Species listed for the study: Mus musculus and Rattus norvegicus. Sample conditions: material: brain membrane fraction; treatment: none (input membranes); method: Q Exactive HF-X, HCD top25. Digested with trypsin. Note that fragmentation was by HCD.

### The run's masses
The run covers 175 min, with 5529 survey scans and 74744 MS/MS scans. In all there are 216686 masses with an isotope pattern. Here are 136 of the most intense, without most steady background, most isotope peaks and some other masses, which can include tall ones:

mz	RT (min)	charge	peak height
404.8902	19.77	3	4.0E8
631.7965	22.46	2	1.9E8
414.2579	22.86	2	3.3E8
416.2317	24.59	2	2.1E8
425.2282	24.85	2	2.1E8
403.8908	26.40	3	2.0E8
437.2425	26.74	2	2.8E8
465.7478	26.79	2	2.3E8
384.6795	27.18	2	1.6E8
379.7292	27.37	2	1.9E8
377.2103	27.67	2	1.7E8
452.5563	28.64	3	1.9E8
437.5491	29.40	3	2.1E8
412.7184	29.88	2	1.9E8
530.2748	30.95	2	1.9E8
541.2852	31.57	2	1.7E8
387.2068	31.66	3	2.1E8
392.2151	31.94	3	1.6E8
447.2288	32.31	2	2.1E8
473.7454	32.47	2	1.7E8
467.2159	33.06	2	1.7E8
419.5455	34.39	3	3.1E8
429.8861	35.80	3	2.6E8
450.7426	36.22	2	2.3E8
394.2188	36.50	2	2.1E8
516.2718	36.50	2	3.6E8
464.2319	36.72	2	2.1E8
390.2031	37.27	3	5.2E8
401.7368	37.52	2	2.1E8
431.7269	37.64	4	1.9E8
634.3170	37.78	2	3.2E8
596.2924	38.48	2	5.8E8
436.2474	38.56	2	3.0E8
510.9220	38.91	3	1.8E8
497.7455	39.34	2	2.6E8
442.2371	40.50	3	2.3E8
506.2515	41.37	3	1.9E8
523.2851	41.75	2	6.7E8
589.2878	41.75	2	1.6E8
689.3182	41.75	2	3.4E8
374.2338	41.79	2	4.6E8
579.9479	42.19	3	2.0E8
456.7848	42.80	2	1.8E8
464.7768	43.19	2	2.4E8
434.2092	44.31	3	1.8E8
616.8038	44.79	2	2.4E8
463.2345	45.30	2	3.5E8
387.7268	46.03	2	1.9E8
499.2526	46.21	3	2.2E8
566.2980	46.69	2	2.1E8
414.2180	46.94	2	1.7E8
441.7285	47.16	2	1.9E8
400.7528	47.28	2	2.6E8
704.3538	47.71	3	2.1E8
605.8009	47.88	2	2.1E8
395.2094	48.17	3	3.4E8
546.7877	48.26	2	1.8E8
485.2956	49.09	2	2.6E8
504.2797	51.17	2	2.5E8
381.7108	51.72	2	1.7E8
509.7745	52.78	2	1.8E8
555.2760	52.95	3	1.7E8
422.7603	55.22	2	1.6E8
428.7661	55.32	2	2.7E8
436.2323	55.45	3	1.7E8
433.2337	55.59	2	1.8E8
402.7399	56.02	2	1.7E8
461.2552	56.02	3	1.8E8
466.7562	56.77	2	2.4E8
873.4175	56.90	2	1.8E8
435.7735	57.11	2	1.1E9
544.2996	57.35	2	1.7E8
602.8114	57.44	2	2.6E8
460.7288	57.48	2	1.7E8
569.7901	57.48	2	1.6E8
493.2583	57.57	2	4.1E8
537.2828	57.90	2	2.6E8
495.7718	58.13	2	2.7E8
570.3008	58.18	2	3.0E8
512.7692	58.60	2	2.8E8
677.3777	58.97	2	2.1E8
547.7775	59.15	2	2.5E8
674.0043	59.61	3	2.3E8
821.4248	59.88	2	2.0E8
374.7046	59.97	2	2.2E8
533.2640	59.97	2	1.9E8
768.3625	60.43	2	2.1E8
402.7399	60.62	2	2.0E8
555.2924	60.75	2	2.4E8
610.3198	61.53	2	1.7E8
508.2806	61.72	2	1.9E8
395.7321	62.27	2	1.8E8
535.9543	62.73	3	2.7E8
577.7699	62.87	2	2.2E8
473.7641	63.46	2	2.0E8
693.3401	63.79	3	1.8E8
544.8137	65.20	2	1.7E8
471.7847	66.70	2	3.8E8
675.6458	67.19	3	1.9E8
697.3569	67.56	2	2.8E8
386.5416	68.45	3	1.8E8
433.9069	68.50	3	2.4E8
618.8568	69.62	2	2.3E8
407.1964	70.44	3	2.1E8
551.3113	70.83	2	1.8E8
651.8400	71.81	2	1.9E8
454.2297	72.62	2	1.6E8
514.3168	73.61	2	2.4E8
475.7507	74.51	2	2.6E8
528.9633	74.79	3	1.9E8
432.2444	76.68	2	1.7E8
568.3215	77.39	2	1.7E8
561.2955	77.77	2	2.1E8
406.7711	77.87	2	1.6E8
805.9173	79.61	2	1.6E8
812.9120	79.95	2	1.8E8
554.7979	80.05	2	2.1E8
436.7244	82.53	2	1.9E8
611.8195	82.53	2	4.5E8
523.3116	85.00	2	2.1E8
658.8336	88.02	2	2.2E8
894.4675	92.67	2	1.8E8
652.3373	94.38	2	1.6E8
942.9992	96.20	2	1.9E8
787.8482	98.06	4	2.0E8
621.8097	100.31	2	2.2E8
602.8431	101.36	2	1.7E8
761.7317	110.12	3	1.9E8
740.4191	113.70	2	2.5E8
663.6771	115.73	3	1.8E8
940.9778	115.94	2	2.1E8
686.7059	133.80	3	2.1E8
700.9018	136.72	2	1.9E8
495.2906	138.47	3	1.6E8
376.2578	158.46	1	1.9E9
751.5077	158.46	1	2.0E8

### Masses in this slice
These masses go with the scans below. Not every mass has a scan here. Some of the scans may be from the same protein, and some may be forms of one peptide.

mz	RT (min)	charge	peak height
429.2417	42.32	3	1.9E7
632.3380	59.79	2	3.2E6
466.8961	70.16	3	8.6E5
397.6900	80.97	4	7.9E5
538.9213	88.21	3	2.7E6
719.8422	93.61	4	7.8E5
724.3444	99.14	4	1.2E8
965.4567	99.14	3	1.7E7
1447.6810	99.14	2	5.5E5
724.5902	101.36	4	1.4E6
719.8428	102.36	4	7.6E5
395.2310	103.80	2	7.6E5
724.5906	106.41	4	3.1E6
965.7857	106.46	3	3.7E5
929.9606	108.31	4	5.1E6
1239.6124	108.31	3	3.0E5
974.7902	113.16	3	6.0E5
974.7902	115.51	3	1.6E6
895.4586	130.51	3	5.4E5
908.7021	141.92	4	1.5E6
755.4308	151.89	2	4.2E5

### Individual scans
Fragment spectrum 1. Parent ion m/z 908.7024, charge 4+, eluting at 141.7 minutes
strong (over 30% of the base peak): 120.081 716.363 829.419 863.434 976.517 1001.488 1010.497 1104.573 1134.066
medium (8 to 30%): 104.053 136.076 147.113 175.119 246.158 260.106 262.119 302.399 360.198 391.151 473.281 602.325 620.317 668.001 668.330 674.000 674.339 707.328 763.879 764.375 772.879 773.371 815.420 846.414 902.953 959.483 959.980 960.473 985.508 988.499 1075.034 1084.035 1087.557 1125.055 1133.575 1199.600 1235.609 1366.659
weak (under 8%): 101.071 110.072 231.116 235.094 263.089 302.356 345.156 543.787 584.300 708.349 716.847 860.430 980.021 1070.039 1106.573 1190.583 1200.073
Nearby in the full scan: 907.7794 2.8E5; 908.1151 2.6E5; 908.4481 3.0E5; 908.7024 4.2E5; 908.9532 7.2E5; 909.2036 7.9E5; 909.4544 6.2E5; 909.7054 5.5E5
Proposed sequence: NAPLHSPPSEHYTIIFNTFVMMQLFNEINAR - firm, 99%
Identified fragments: 175.119 -> y1 | 246.158 -> y2 | 360.198 -> y3 | 473.281 -> y4 | 602.325 -> y5 | 716.363 -> y6 | 863.434 -> y7 | 976.517 -> y8 | 1104.573 -> y9 | 1235.609 -> y10 | 1366.659 -> y11 | 620.317 -> b6 | 772.879 -> b14++ | 829.419 -> b15++ | 902.953 -> b16++ | 959.980 -> b17++ | 1010.497 -> b18++ | 674.000 -> b18+++ | 1084.035 -> b19++ | 1133.575 -> b20++ | 846.414 -> y7-NH3 | 959.483 -> y8-NH3 | 1087.557 -> y9-NH3 | 543.787 -> y9-H2O++ | 707.328 -> b13-H2O++ | 763.879 -> b14-H2O++ | 764.375 -> b14-NH3++ | 1001.488 -> b18-H2O++ | 1075.034 -> b19-H2O++ | 1125.055 -> b20-NH3++ | 1190.583 -> b21-NH3++ | 231.116 -> int VM | 235.094 -> int MM-CO | 260.106 -> int MQ | 262.119 -> int FN | 263.089 -> int MM | 391.151 -> int MMQ | 101.071 -> immonium Q | 104.053 -> immonium M | 110.072 -> immonium H | 120.081 -> immonium F | 136.076 -> immonium Y | 674.339 -> b18+++ 13C | 773.371 -> b14++ 13C | 960.473 -> b17++ 13C | 1134.066 -> b20++ 13C

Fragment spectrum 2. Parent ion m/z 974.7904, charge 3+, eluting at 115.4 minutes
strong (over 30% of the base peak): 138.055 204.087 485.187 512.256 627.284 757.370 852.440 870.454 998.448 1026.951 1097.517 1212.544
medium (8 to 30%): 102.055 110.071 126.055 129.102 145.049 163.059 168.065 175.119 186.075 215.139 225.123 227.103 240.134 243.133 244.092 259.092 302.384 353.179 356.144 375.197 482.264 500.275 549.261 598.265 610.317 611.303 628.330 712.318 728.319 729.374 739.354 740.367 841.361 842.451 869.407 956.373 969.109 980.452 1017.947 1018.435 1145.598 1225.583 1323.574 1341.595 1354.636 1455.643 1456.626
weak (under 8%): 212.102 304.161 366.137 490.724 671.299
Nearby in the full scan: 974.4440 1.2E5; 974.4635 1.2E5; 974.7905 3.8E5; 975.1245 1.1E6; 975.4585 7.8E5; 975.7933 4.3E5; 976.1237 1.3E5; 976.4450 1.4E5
Proposed sequence: (+27.99)-LTQKEEIPEEELNEDVEEIDHAER - good, 90%
Identified fragments: 175.119 -> y1 | 304.161 -> y2 | 375.197 -> y3 | 512.256 -> y4 | 627.284 -> y5 | 740.367 -> y6 | 869.407 -> y7 | 998.448 -> y8 | 1097.517 -> y9 | 549.261 -> y9++ | 1212.544 -> y10 | 1341.595 -> y11 | 671.299 -> y11++ | 1455.643 -> y12 | 728.319 -> y12++ | 1026.951 -> y17++ | 243.133 -> b2 | 628.330 -> b5 | 757.370 -> b6 | 870.454 -> b7 | 1225.583 -> b10 | 1354.636 -> b11 | 980.452 -> y8-H2O | 490.724 -> y8-H2O++ | 598.265 -> y10-NH3++ | 1323.574 -> y11-H2O | 1017.947 -> y17-H2O++ | 225.123 -> b2-H2O | 353.179 -> b3-H2O | 482.264 -> b4-NH3 | 610.317 -> b5-H2O | 611.303 -> b5-NH3 | 739.354 -> b6-H2O | 852.440 -> b7-H2O | 215.139 -> a2 | 729.374 -> a6 | 842.451 -> a7 | 969.109 -> precursor-NH3+++ | 227.103 -> int PE | 244.092 -> int NE | 259.092 -> int EE | 356.144 -> int PEE | 485.187 -> int PEEE | 500.275 -> int KEEI | 712.318 -> int PEEELN | 102.055 -> immonium E | 110.071 -> immonium H | 1018.435 -> y17-H2O++ 13C | 1456.626 -> y12 13C

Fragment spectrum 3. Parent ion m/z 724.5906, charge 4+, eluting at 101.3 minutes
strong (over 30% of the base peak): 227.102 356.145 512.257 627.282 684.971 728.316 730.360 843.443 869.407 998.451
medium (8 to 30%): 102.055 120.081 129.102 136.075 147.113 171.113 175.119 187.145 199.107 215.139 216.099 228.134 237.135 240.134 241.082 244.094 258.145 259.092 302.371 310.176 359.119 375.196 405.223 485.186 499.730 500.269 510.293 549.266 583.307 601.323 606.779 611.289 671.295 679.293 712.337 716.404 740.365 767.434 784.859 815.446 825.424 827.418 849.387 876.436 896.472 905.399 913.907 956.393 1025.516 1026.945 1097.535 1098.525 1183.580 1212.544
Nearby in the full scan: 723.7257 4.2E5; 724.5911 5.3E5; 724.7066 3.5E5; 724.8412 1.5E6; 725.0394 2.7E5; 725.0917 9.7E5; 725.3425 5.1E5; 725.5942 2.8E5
Against scan 2, the neutral mass is about 27.02 Da lighter. The peaks in common include that scan's y7, y8, y9, y9++, y10, y11++, y12++ and y17++. Shifted by that mass: that scan's b5 to 601.323, b6 to 730.360, b7 to 843.443.
Proposed sequence: LTQ(+0.98)KEEIPEEELNEDVEEIDHAER - good, 95%
Identified fragments: 175.119 -> y1 | 375.196 -> y3 | 512.257 -> y4 | 627.282 -> y5 | 740.365 -> y6 | 869.407 -> y7 | 998.451 -> y8 | 499.730 -> y8++ | 1097.535 -> y9 | 549.266 -> y9++ | 1212.544 -> y10 | 606.779 -> y10++ | 671.295 -> y11++ | 728.316 -> y12++ | 784.859 -> y13++ | 849.387 -> y14++ | 913.907 -> y15++ | 1026.945 -> y17++ | 684.971 -> y17+++ | 215.139 -> b2 | 601.323 -> b5 | 730.360 -> b6 | 843.443 -> b7 | 905.399 -> y15-NH3++ | 583.307 -> b5-H2O | 712.337 -> b6-H2O | 825.424 -> b7-H2O | 187.145 -> a2 | 815.446 -> a7 | 199.107 -> int PE-CO | 216.099 -> int NE-CO | 227.102 -> int PE | 228.134 -> int LN | 241.082 -> int EE-H2O | 244.094 -> int NE | 258.145 -> int Q(+0.98)K | 259.092 -> int EE | 356.145 -> int PEE | 359.119 -> int NED | 485.186 -> int PEEE | 500.269 -> int KEEI | 102.055 -> immonium E | 1098.525 -> y9 13C

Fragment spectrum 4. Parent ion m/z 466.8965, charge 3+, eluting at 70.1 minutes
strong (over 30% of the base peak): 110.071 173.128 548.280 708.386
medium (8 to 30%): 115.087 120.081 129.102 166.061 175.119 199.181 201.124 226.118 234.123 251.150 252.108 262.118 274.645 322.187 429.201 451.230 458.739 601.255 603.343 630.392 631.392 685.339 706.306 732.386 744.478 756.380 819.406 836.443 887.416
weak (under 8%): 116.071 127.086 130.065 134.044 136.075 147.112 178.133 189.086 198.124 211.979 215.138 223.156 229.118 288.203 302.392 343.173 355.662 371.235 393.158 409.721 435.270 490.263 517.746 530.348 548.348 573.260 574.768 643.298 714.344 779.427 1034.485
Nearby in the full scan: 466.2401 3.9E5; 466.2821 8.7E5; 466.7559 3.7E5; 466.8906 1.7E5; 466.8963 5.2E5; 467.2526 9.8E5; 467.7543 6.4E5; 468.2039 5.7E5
Proposed sequence: IHNFMAHPEFR - firm, 99%
Identified fragments: 175.119 -> y1 | 322.187 -> y2 | 451.230 -> y3 | 226.118 -> y3++ | 548.280 -> y4 | 274.645 -> y4++ | 685.339 -> y5 | 343.173 -> y5++ | 756.380 -> y6 | 887.416 -> y7 | 1034.485 -> y8 | 517.746 -> y8++ | 574.768 -> y9++ | 429.201 -> y10+++ | 251.150 -> b2 | 643.298 -> b5 | 714.344 -> b6 | 223.156 -> a2 | 234.123 -> int NF-CO | 252.108 -> int HN | 262.118 -> int NF | 393.158 -> int NFM | 110.071 -> immonium H | 120.081 -> immonium F

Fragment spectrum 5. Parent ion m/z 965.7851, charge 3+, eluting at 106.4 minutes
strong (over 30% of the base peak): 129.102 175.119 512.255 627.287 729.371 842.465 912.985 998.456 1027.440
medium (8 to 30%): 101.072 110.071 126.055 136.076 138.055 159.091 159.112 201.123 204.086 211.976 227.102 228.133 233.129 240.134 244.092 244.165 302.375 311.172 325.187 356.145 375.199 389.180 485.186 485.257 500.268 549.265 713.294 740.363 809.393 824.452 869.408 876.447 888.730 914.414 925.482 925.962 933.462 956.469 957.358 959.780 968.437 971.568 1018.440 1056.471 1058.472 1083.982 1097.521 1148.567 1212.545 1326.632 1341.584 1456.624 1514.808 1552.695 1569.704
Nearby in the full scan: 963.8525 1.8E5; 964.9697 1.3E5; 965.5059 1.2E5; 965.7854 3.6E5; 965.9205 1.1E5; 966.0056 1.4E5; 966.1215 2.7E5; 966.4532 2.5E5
The same neutral mass as scan 3, in a different charge state, but 5 min later. A modification may sit on another residue here, which would move the fragments between the two sites. The peaks in common include that scan's y4, y5, y6, y7, y8, y9, y9++ and y10.
Proposed sequence: LTQKEEIPEEELN(+0.98)EDVEEIDHAER - firm, 98%
Identified fragments: 175.119 -> y1 | 375.199 -> y3 | 512.255 -> y4 | 627.287 -> y5 | 740.363 -> y6 | 869.408 -> y7 | 998.456 -> y8 | 1097.521 -> y9 | 549.265 -> y9++ | 1212.545 -> y10 | 1341.584 -> y11 | 1456.624 -> y12 | 1569.704 -> y13 | 914.414 -> y15++ | 1027.440 -> y17++ | 1083.982 -> y18++ | 729.371 -> b6 | 842.465 -> b7 | 1326.632 -> b11 | 1552.695 -> y13-NH3 | 1018.440 -> y17-H2O++ | 325.187 -> b3-H2O | 824.452 -> b7-H2O | 959.780 -> precursor-H2O+++ | 227.102 -> int PE | 356.145 -> int PEE | 485.186 -> int PEEE | 500.268 -> int KEEI | 713.294 -> int PEEELN(+0.98) | 101.072 -> immonium Q | 110.071 -> immonium H

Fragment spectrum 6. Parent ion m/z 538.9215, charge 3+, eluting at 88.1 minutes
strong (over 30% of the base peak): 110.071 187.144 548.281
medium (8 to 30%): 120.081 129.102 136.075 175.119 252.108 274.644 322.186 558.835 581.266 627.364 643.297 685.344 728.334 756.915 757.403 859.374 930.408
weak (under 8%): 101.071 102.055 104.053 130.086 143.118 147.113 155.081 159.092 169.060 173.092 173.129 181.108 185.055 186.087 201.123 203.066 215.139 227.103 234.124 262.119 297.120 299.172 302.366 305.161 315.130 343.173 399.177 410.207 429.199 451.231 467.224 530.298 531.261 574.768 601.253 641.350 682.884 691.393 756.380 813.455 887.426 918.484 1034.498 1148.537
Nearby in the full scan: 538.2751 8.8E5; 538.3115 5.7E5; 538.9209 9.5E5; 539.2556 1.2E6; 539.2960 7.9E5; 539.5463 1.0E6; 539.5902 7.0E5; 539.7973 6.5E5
Compared with scan 4, the neutral mass is about 216.08 Da heavier. Shared peaks include that scan's y4++, y5, y5++, y6, y7, y8, y9++ and y10+++. Moved by the same mass: scan 4's b2 to 467.224 (b4 here), b5 to 859.374 (b7 here), b6 to 930.408 (b8 here).
Proposed sequence: (+27.99)-TSIHNFMAHPEFR - fair, 65%; alternatively TS(+27.99)IHNFMAHPEFR - speculative, 20%; alternatively another sequence or form - speculative, 15%
Localization is not certain.
Identified fragments, taking the likeliest candidate: 175.119 -> y1 | 322.186 -> y2 | 451.231 -> y3 | 548.281 -> y4 | 274.644 -> y4++ | 685.344 -> y5 | 343.173 -> y5++ | 756.380 -> y6 | 887.426 -> y7 | 1034.498 -> y8 | 1148.537 -> y9 | 574.768 -> y9++ | 643.297 -> y10++ | 429.199 -> y10+++ | 467.224 -> b4 | 581.266 -> b5 | 728.334 -> b6 | 859.374 -> b7 | 930.408 -> b8 | 305.161 -> y2-NH3 | 531.261 -> y4-NH3 | 102.055 -> a1 | 173.129 -> int SI-CO | 201.123 -> int SI | 227.103 -> int PE | 234.124 -> int NF-CO | 252.108 -> int HN | 262.119 -> int NF | 399.177 -> int HNF | 104.053 -> immonium M | 110.071 -> immonium H | 120.081 -> immonium F

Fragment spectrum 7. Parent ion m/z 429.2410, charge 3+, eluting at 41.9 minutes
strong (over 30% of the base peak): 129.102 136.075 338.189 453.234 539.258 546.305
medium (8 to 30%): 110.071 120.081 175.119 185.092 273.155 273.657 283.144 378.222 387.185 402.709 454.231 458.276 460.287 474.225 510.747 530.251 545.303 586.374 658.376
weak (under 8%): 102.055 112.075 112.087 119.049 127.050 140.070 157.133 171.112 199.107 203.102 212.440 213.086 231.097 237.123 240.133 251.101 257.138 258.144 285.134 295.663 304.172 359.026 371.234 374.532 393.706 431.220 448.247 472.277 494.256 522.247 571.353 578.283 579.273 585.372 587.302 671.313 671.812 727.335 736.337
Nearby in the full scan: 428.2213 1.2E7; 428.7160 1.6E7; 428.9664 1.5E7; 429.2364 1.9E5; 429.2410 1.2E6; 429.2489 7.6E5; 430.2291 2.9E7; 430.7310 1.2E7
Proposed sequence: none found

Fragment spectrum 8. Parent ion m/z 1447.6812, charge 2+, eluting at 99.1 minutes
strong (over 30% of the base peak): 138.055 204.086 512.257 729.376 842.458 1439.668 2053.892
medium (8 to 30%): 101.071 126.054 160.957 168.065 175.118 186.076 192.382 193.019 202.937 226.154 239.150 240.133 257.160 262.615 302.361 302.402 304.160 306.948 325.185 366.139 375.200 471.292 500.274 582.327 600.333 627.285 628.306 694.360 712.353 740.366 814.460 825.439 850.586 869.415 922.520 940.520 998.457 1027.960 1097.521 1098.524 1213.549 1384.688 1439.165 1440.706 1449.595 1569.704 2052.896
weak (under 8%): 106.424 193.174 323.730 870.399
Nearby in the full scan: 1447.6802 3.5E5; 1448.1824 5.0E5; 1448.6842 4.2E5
Compared with scan 3, the neutral mass is about 0.99 Da lighter. The peaks in common include that scan's y1, y3, y4, y5, y6, y7, y8 and y9. Moved by the same mass: that scan's b5 to 600.333, b6 to 729.376, b7 to 842.458.
Proposed sequence: LTQKEEIPEEELNEDVEEIDHAER - firm, 99%
Identified fragments: 175.118 -> y1 | 304.160 -> y2 | 375.200 -> y3 | 512.257 -> y4 | 627.285 -> y5 | 740.366 -> y6 | 869.415 -> y7 | 998.457 -> y8 | 1097.521 -> y9 | 2052.896 -> y17 | 471.292 -> b4 | 600.333 -> b5 | 729.376 -> b6 | 842.458 -> b7 | 325.185 -> b3-H2O | 582.327 -> b5-H2O | 712.353 -> b6-NH3 | 825.439 -> b7-NH3 | 814.460 -> a7 | 1439.165 -> precursor-NH3++ | 257.160 -> int QK | 500.274 -> int KEEI | 101.071 -> immonium Q | 1098.524 -> y9 13C | 1439.668 -> precursor-NH3++ 13C | 2053.892 -> y17 13C

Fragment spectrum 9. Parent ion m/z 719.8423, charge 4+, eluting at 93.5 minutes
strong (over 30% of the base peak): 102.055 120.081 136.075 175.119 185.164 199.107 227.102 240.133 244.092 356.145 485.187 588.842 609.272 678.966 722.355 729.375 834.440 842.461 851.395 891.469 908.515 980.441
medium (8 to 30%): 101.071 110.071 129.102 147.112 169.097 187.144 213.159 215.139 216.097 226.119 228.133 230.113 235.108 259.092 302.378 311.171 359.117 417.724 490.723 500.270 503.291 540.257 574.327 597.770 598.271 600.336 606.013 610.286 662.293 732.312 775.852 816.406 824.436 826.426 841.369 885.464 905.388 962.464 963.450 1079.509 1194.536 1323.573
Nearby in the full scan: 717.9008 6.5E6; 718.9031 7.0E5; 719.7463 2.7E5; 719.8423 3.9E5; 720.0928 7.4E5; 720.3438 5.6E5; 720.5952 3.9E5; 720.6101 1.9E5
Compared with scan 8, the neutral mass is about 18.01 Da lighter. Shared peaks include that scan's b5, b6, b7 and y1. Moved by the same mass: scan 8's y5 to 609.272, y6 to 722.355, y7 to 851.395, y8 to 980.441, y9 to 1079.509.
Proposed sequence: LTQKEEIPEEELNEDVEEID(-18.01)HAER - tentative, 50%; alternatively LTQKEEIPEEELNEDVEEIDHAE(-18.01)R - speculative, 35%; alternatively another sequence or form - speculative, 15%
Localization is not certain.
Identified fragments, taking the likeliest candidate: 175.119 -> y1 | 609.272 -> y5 | 722.355 -> y6 | 851.395 -> y7 | 980.441 -> y8 | 490.723 -> y8++ | 1079.509 -> y9 | 540.257 -> y9++ | 1194.536 -> y10 | 597.770 -> y10++ | 1323.573 -> y11 | 662.293 -> y11++ | 775.852 -> y13++ | 678.966 -> y17+++ | 215.139 -> b2 | 600.336 -> b5 | 729.375 -> b6 | 842.461 -> b7 | 187.144 -> a2 | 199.107 -> int PE-CO | 216.097 -> int NE-CO | 227.102 -> int PE | 228.133 -> int LN | 230.113 -> int TQ | 244.092 -> int NE | 259.092 -> int EE | 356.145 -> int PEE | 359.117 -> int NED | 485.187 -> int PEEE | 500.270 -> int KEEI | 598.271 -> int PEEEL | 101.071 -> immonium Q | 102.055 -> immonium E | 110.071 -> immonium H

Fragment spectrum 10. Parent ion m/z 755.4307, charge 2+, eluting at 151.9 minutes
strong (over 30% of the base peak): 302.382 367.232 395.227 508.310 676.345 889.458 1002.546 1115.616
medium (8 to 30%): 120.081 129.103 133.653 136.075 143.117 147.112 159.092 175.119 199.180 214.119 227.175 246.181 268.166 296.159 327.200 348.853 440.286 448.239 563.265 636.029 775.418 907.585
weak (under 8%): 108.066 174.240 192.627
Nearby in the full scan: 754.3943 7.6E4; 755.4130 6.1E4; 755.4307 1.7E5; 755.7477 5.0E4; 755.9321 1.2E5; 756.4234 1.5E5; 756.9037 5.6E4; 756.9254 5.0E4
Proposed sequence: (-17.03)-QLAVLLNVLDSDVK - firm, 99%
Identified fragments: 147.112 -> y1 | 246.181 -> y2 | 448.239 -> y4 | 563.265 -> y5 | 676.345 -> y6 | 775.418 -> y7 | 889.458 -> y8 | 1002.546 -> y9 | 1115.616 -> y10 | 296.159 -> b3 | 395.227 -> b4 | 508.310 -> b5 | 129.103 -> y1-H2O | 268.166 -> a3 | 367.232 -> a4 | 199.180 -> int LL-CO | 214.119 -> int NV | 227.175 -> int LL | 327.200 -> int LNV | 440.286 -> int VLLN

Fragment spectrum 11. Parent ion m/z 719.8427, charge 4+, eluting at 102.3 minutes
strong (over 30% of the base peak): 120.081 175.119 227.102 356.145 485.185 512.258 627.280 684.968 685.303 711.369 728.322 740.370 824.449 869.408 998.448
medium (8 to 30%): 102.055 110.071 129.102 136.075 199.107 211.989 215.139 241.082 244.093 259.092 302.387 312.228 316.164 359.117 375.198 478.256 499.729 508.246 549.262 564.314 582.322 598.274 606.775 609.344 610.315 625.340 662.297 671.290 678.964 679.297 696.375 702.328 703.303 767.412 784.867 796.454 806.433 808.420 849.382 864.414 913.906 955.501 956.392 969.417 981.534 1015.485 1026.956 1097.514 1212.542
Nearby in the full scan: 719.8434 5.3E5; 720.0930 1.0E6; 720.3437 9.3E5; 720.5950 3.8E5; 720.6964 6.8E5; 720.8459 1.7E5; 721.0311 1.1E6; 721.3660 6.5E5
Compared with scan 8, the neutral mass is about 18.01 Da lighter. Recurring here: scan 8's y1, y3, y4, y5, y6, y7, y8 and y9. Moved by the same mass: scan 8's b5 to 582.322, b6 to 711.369, b7 to 824.449.
Proposed sequence: LTQKE(-18.01)EIPEEELNEDVEEIDHAER - tentative, 60%; alternatively LTQKEE(-18.01)IPEEELNEDVEEIDHAER - speculative, 15%; alternatively LT(-18.01)QKEEIPEEELNEDVEEIDHAER - speculative, 10%; alternatively another sequence or form - speculative, 15%
Localization is not certain.
Identified fragments, taking the likeliest candidate: 175.119 -> y1 | 375.198 -> y3 | 512.258 -> y4 | 627.280 -> y5 | 740.370 -> y6 | 869.408 -> y7 | 998.448 -> y8 | 499.729 -> y8++ | 1097.514 -> y9 | 549.262 -> y9++ | 1212.542 -> y10 | 606.775 -> y10++ | 671.290 -> y11++ | 728.322 -> y12++ | 784.867 -> y13++ | 849.382 -> y14++ | 913.906 -> y15++ | 1026.956 -> y17++ | 684.968 -> y17+++ | 215.139 -> b2 | 582.322 -> b5 | 711.369 -> b6 | 824.449 -> b7 | 598.274 -> y10-NH3++ | 662.297 -> y11-H2O++ | 969.417 -> y16-H2O++ | 564.314 -> b5-H2O | 806.433 -> b7-H2O | 796.454 -> a7 | 199.107 -> int PE-CO | 227.102 -> int PE | 241.082 -> int E(-18.01)E | 244.093 -> int NE | 259.092 -> int EE | 356.145 -> int PEE | 359.117 -> int NED | 485.185 -> int PEEE | 102.055 -> immonium E | 110.071 -> immonium H | 685.303 -> y17+++ 13C

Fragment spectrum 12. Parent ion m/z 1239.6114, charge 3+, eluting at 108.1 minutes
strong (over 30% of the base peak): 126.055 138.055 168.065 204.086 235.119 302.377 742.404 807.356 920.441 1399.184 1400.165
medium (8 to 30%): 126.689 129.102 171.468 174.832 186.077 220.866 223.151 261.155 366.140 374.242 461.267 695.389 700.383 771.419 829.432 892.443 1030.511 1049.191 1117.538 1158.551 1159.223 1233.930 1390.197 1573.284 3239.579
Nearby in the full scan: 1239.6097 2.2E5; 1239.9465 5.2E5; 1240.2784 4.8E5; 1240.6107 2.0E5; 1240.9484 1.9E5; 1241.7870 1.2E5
Proposed sequence: IEDSQPHIPLIDDTDLEEDAALKQNSSPPSSLNK - good, 90%
Identified fragments: 261.155 -> y2 | 374.242 -> y3 | 461.267 -> y4 | 742.404 -> y7 | 829.432 -> y8 | 1030.511 -> y10 | 1158.551 -> y11 | 700.383 -> y13++ | 771.419 -> y15++ | 1399.184 -> y26++ | 807.356 -> b7 | 920.441 -> b8 | 129.102 -> y1-H2O | 1390.197 -> y26-H2O++ | 3239.579 -> b30-NH3 | 892.443 -> a8 | 1233.930 -> precursor-NH3+++ | 235.119 -> int PH

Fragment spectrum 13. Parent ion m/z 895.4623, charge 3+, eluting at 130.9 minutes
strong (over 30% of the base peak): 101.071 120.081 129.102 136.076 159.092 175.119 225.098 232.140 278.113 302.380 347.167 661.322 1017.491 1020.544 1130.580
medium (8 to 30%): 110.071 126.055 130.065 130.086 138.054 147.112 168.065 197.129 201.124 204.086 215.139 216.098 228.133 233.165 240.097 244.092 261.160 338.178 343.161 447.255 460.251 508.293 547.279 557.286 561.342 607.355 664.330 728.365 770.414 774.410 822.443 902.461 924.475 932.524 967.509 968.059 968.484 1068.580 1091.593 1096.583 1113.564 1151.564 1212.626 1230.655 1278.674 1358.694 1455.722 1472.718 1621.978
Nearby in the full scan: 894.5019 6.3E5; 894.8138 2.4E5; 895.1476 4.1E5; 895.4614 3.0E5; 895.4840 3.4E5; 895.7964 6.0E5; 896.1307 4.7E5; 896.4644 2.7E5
Proposed sequence: SHIGLVYSQQVNEVLDQLNSLN(+0.98)GR - firm, 99%
Identified fragments: 175.119 -> y1 | 232.140 -> y2 | 347.167 -> y3 | 460.251 -> y4 | 547.279 -> y5 | 661.322 -> y6 | 774.410 -> y7 | 902.461 -> y8 | 1017.491 -> y9 | 1130.580 -> y10 | 1358.694 -> y12 | 1472.718 -> y13 | 1230.655 -> y22++ | 225.098 -> b2 | 338.178 -> b3 | 508.293 -> b5 | 607.355 -> b6 | 770.414 -> b7 | 1113.564 -> b10 | 557.286 -> b10++ | 1212.626 -> b11 | 1455.722 -> b13 | 728.365 -> b13++ | 967.509 -> b9-H2O | 968.484 -> b9-NH3 | 201.124 -> int SL | 216.098 -> int SQ | 228.133 -> int QV | 244.092 -> int NE | 343.161 -> int VNE | 101.071 -> immonium Q | 110.071 -> immonium H | 136.076 -> immonium Y

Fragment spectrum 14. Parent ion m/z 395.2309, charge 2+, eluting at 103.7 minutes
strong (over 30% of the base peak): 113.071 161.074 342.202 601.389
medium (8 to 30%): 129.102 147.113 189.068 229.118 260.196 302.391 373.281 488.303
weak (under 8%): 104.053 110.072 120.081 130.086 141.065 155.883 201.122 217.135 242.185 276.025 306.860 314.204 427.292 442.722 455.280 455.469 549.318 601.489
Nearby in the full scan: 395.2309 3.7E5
Proposed sequence: GMLDLLK - good, 95%
Identified fragments: 147.113 -> y1 | 260.196 -> y2 | 373.281 -> y3 | 488.303 -> y4 | 601.389 -> y5 | 189.068 -> b2 | 129.102 -> y1-H2O | 130.086 -> y1-NH3 | 242.185 -> y2-H2O | 161.074 -> a2 | 201.122 -> int LD-CO | 229.118 -> int LD | 342.202 -> int LDL | 455.280 -> int LDLL | 104.053 -> immonium M

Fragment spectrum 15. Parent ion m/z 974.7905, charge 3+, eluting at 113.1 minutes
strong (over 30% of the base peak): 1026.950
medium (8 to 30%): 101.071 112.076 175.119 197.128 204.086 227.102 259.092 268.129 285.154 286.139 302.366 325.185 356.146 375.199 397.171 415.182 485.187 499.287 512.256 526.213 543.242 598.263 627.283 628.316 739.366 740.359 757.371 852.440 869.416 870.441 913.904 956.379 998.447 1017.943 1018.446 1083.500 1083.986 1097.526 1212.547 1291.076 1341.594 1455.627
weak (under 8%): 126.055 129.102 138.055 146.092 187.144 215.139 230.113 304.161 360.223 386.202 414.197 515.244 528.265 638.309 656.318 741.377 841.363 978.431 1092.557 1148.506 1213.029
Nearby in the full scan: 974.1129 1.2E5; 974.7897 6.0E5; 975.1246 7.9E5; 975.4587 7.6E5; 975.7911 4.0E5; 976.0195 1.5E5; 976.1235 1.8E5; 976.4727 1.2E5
Same precursor as scan 2, but 2 min earlier. A modification may sit on another residue here, which would move the fragments between the two sites. The peaks in common include scan 2's y6, y7, y8, y9, y10, y11, y12 and y17++.
Proposed sequence: LTQK(+27.99)EEIPEEELNEDVEEIDHAER - good, 90%
Identified fragments: 175.119 -> y1 | 304.161 -> y2 | 375.199 -> y3 | 512.256 -> y4 | 627.283 -> y5 | 740.359 -> y6 | 869.416 -> y7 | 998.447 -> y8 | 1097.526 -> y9 | 1212.547 -> y10 | 1341.594 -> y11 | 1455.627 -> y12 | 913.904 -> y15++ | 978.431 -> y16++ | 1026.950 -> y17++ | 1083.500 -> y18++ | 215.139 -> b2 | 499.287 -> b4 | 628.316 -> b5 | 757.371 -> b6 | 870.441 -> b7 | 598.263 -> y10-NH3++ | 1017.943 -> y17-H2O++ | 197.128 -> b2-H2O | 325.185 -> b3-H2O | 739.366 -> b6-H2O | 852.440 -> b7-H2O | 187.144 -> a2 | 227.102 -> int PE | 230.113 -> int TQ | 259.092 -> int EE | 268.129 -> int K(+27.99)E-H2O | 285.154 -> int QK(+27.99) | 286.139 -> int K(+27.99)E | 356.146 -> int PEE | 386.202 -> int TQK(+27.99) | 397.171 -> int K(+27.99)EE-H2O | 414.197 -> int QK(+27.99)E | 415.182 -> int K(+27.99)EE | 485.187 -> int PEEE | 515.244 -> int TQK(+27.99)E | 528.265 -> int K(+27.99)EEI | 543.242 -> int QK(+27.99)EE | 101.071 -> immonium Q | 1018.446 -> y17-H2O++ 13C | 1083.986 -> y18++ 13C

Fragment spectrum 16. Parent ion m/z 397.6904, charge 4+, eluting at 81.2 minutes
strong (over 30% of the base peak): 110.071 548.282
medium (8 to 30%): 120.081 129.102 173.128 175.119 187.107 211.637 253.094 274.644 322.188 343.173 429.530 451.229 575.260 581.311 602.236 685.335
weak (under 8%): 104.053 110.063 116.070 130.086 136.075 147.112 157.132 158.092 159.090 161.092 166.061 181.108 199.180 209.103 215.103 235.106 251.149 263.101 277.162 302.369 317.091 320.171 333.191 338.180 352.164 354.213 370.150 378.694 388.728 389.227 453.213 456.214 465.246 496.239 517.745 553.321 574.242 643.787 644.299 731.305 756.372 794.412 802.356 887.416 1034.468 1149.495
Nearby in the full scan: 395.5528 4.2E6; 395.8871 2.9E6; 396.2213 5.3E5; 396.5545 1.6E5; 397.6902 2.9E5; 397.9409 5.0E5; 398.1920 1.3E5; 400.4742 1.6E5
Proposed sequence: no reliable match

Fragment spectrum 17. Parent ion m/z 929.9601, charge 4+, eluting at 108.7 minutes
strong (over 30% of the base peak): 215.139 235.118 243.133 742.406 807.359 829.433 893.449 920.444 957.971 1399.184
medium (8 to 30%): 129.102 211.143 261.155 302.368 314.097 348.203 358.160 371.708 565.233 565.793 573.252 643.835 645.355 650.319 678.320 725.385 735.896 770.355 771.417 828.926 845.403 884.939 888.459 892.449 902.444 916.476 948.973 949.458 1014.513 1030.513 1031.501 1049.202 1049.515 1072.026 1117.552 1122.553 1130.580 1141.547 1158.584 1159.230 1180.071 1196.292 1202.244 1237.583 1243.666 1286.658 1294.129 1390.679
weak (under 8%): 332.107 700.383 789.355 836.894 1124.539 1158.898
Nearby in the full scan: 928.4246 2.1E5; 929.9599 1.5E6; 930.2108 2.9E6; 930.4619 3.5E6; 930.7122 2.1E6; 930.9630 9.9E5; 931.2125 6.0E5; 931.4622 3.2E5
Same neutral mass as scan 12, at another charge. The peaks in common include that scan's b8, y2, y7, y8, y10, y13++, y15++ and y26++.
Proposed sequence: IEDSQPHIPLIDDTDLEEDAALKQNSSPPSSLNK - firm, 99%
Identified fragments: 261.155 -> y2 | 645.355 -> y6 | 742.406 -> y7 | 371.708 -> y7++ | 829.433 -> y8 | 916.476 -> y9 | 1030.513 -> y10 | 1158.584 -> y11 | 1286.658 -> y12 | 643.835 -> y12++ | 700.383 -> y13++ | 735.896 -> y14++ | 771.417 -> y15++ | 828.926 -> y16++ | 893.449 -> y17++ | 957.971 -> y18++ | 1014.513 -> y19++ | 1072.026 -> y20++ | 1122.553 -> y21++ | 1180.071 -> y22++ | 1237.583 -> y23++ | 1294.129 -> y24++ | 1399.184 -> y26++ | 1158.898 -> y32+++ | 243.133 -> b2 | 358.160 -> b3 | 573.252 -> b5 | 807.359 -> b7 | 920.444 -> b8 | 1130.580 -> b10 | 565.793 -> b10++ | 1243.666 -> b11 | 845.403 -> b15++ | 129.102 -> y1-H2O | 725.385 -> y7-NH3 | 1141.547 -> y11-NH3 | 884.939 -> y17-NH3++ | 948.973 -> y18-H2O++ | 949.458 -> y18-NH3++ | 1390.679 -> y26-NH3++ | 789.355 -> b7-H2O | 902.444 -> b8-H2O | 836.894 -> b15-NH3++ | 215.139 -> a2 | 892.449 -> a8 | 211.143 -> int IP | 235.118 -> int PH | 314.097 -> int EDS-H2O | 332.107 -> int EDS | 348.203 -> int PHI | 1031.501 -> y10 13C | 1159.230 -> y32+++ 13C

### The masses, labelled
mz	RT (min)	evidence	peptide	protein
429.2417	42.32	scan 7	no label	-
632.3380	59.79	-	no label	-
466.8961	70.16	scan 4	IHNFMAHPEFR	Atp2b2
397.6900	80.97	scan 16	no label	-
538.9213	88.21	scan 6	(+27.99)-TSIHNFMAHPEFR (site uncertain)	Atp2b2
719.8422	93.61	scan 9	LTQKEEIPEEELNEDVEEID(-18.01)HAER (site uncertain)	Atp2b2
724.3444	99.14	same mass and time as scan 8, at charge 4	LTQKEEIPEEELNEDVEEIDHAER	Atp2b2
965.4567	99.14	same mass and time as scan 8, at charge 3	LTQKEEIPEEELNEDVEEIDHAER	Atp2b2
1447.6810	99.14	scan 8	LTQKEEIPEEELNEDVEEIDHAER	Atp2b2
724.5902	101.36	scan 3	LTQ(+0.98)KEEIPEEELNEDVEEIDHAER	Atp2b2
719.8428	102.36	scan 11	LTQKE(-18.01)EIPEEELNEDVEEIDHAER (site uncertain)	Atp2b2
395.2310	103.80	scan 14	GMLDLLK	Madd
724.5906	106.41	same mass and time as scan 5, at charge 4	LTQKEEIPEEELN(+0.98)EDVEEIDHAER	Atp2b2
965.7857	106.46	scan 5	LTQKEEIPEEELN(+0.98)EDVEEIDHAER	Atp2b2
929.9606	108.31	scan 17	IEDSQPHIPLIDDTDLEEDAALKQNSSPPSSLNK	Atp2b2
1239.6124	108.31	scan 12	IEDSQPHIPLIDDTDLEEDAALKQNSSPPSSLNK	Atp2b2
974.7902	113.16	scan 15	LTQK(+27.99)EEIPEEELNEDVEEIDHAER	Atp2b2
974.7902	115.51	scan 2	(+27.99)-LTQKEEIPEEELNEDVEEIDHAER	Atp2b2
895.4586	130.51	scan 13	SHIGLVYSQQVNEVLDQLNSLN(+0.98)GR	Madd
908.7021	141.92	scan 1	NAPLHSPPSEHYTIIFNTFVMMQLFNEINAR	Atp2b2 (or a close relative)
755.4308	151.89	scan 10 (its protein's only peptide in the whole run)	(-17.03)-QLAVLLNVLDSDVK	Kiaa0319 (or a close relative) (rests on one peptide)

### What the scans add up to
- Scans 1, 2, 3, 4, 5, 6, 8, 9, 11, 12, 15 and 17: 5 peptides of Plasma membrane calcium-transporting ATPase 2 (Atp2b2, Q9R0K7). These scans cover residues 939-969, 1053-1076 and 1117-1163 of its 1198 residues. 1 of the peptides could also come from a close relative.
- Scans 13 and 14: 2 peptides of MAP kinase-activating death domain protein (Madd, Q80U28). These scans cover residues 1009-1015 and 1399-1422 of its 1577 residues.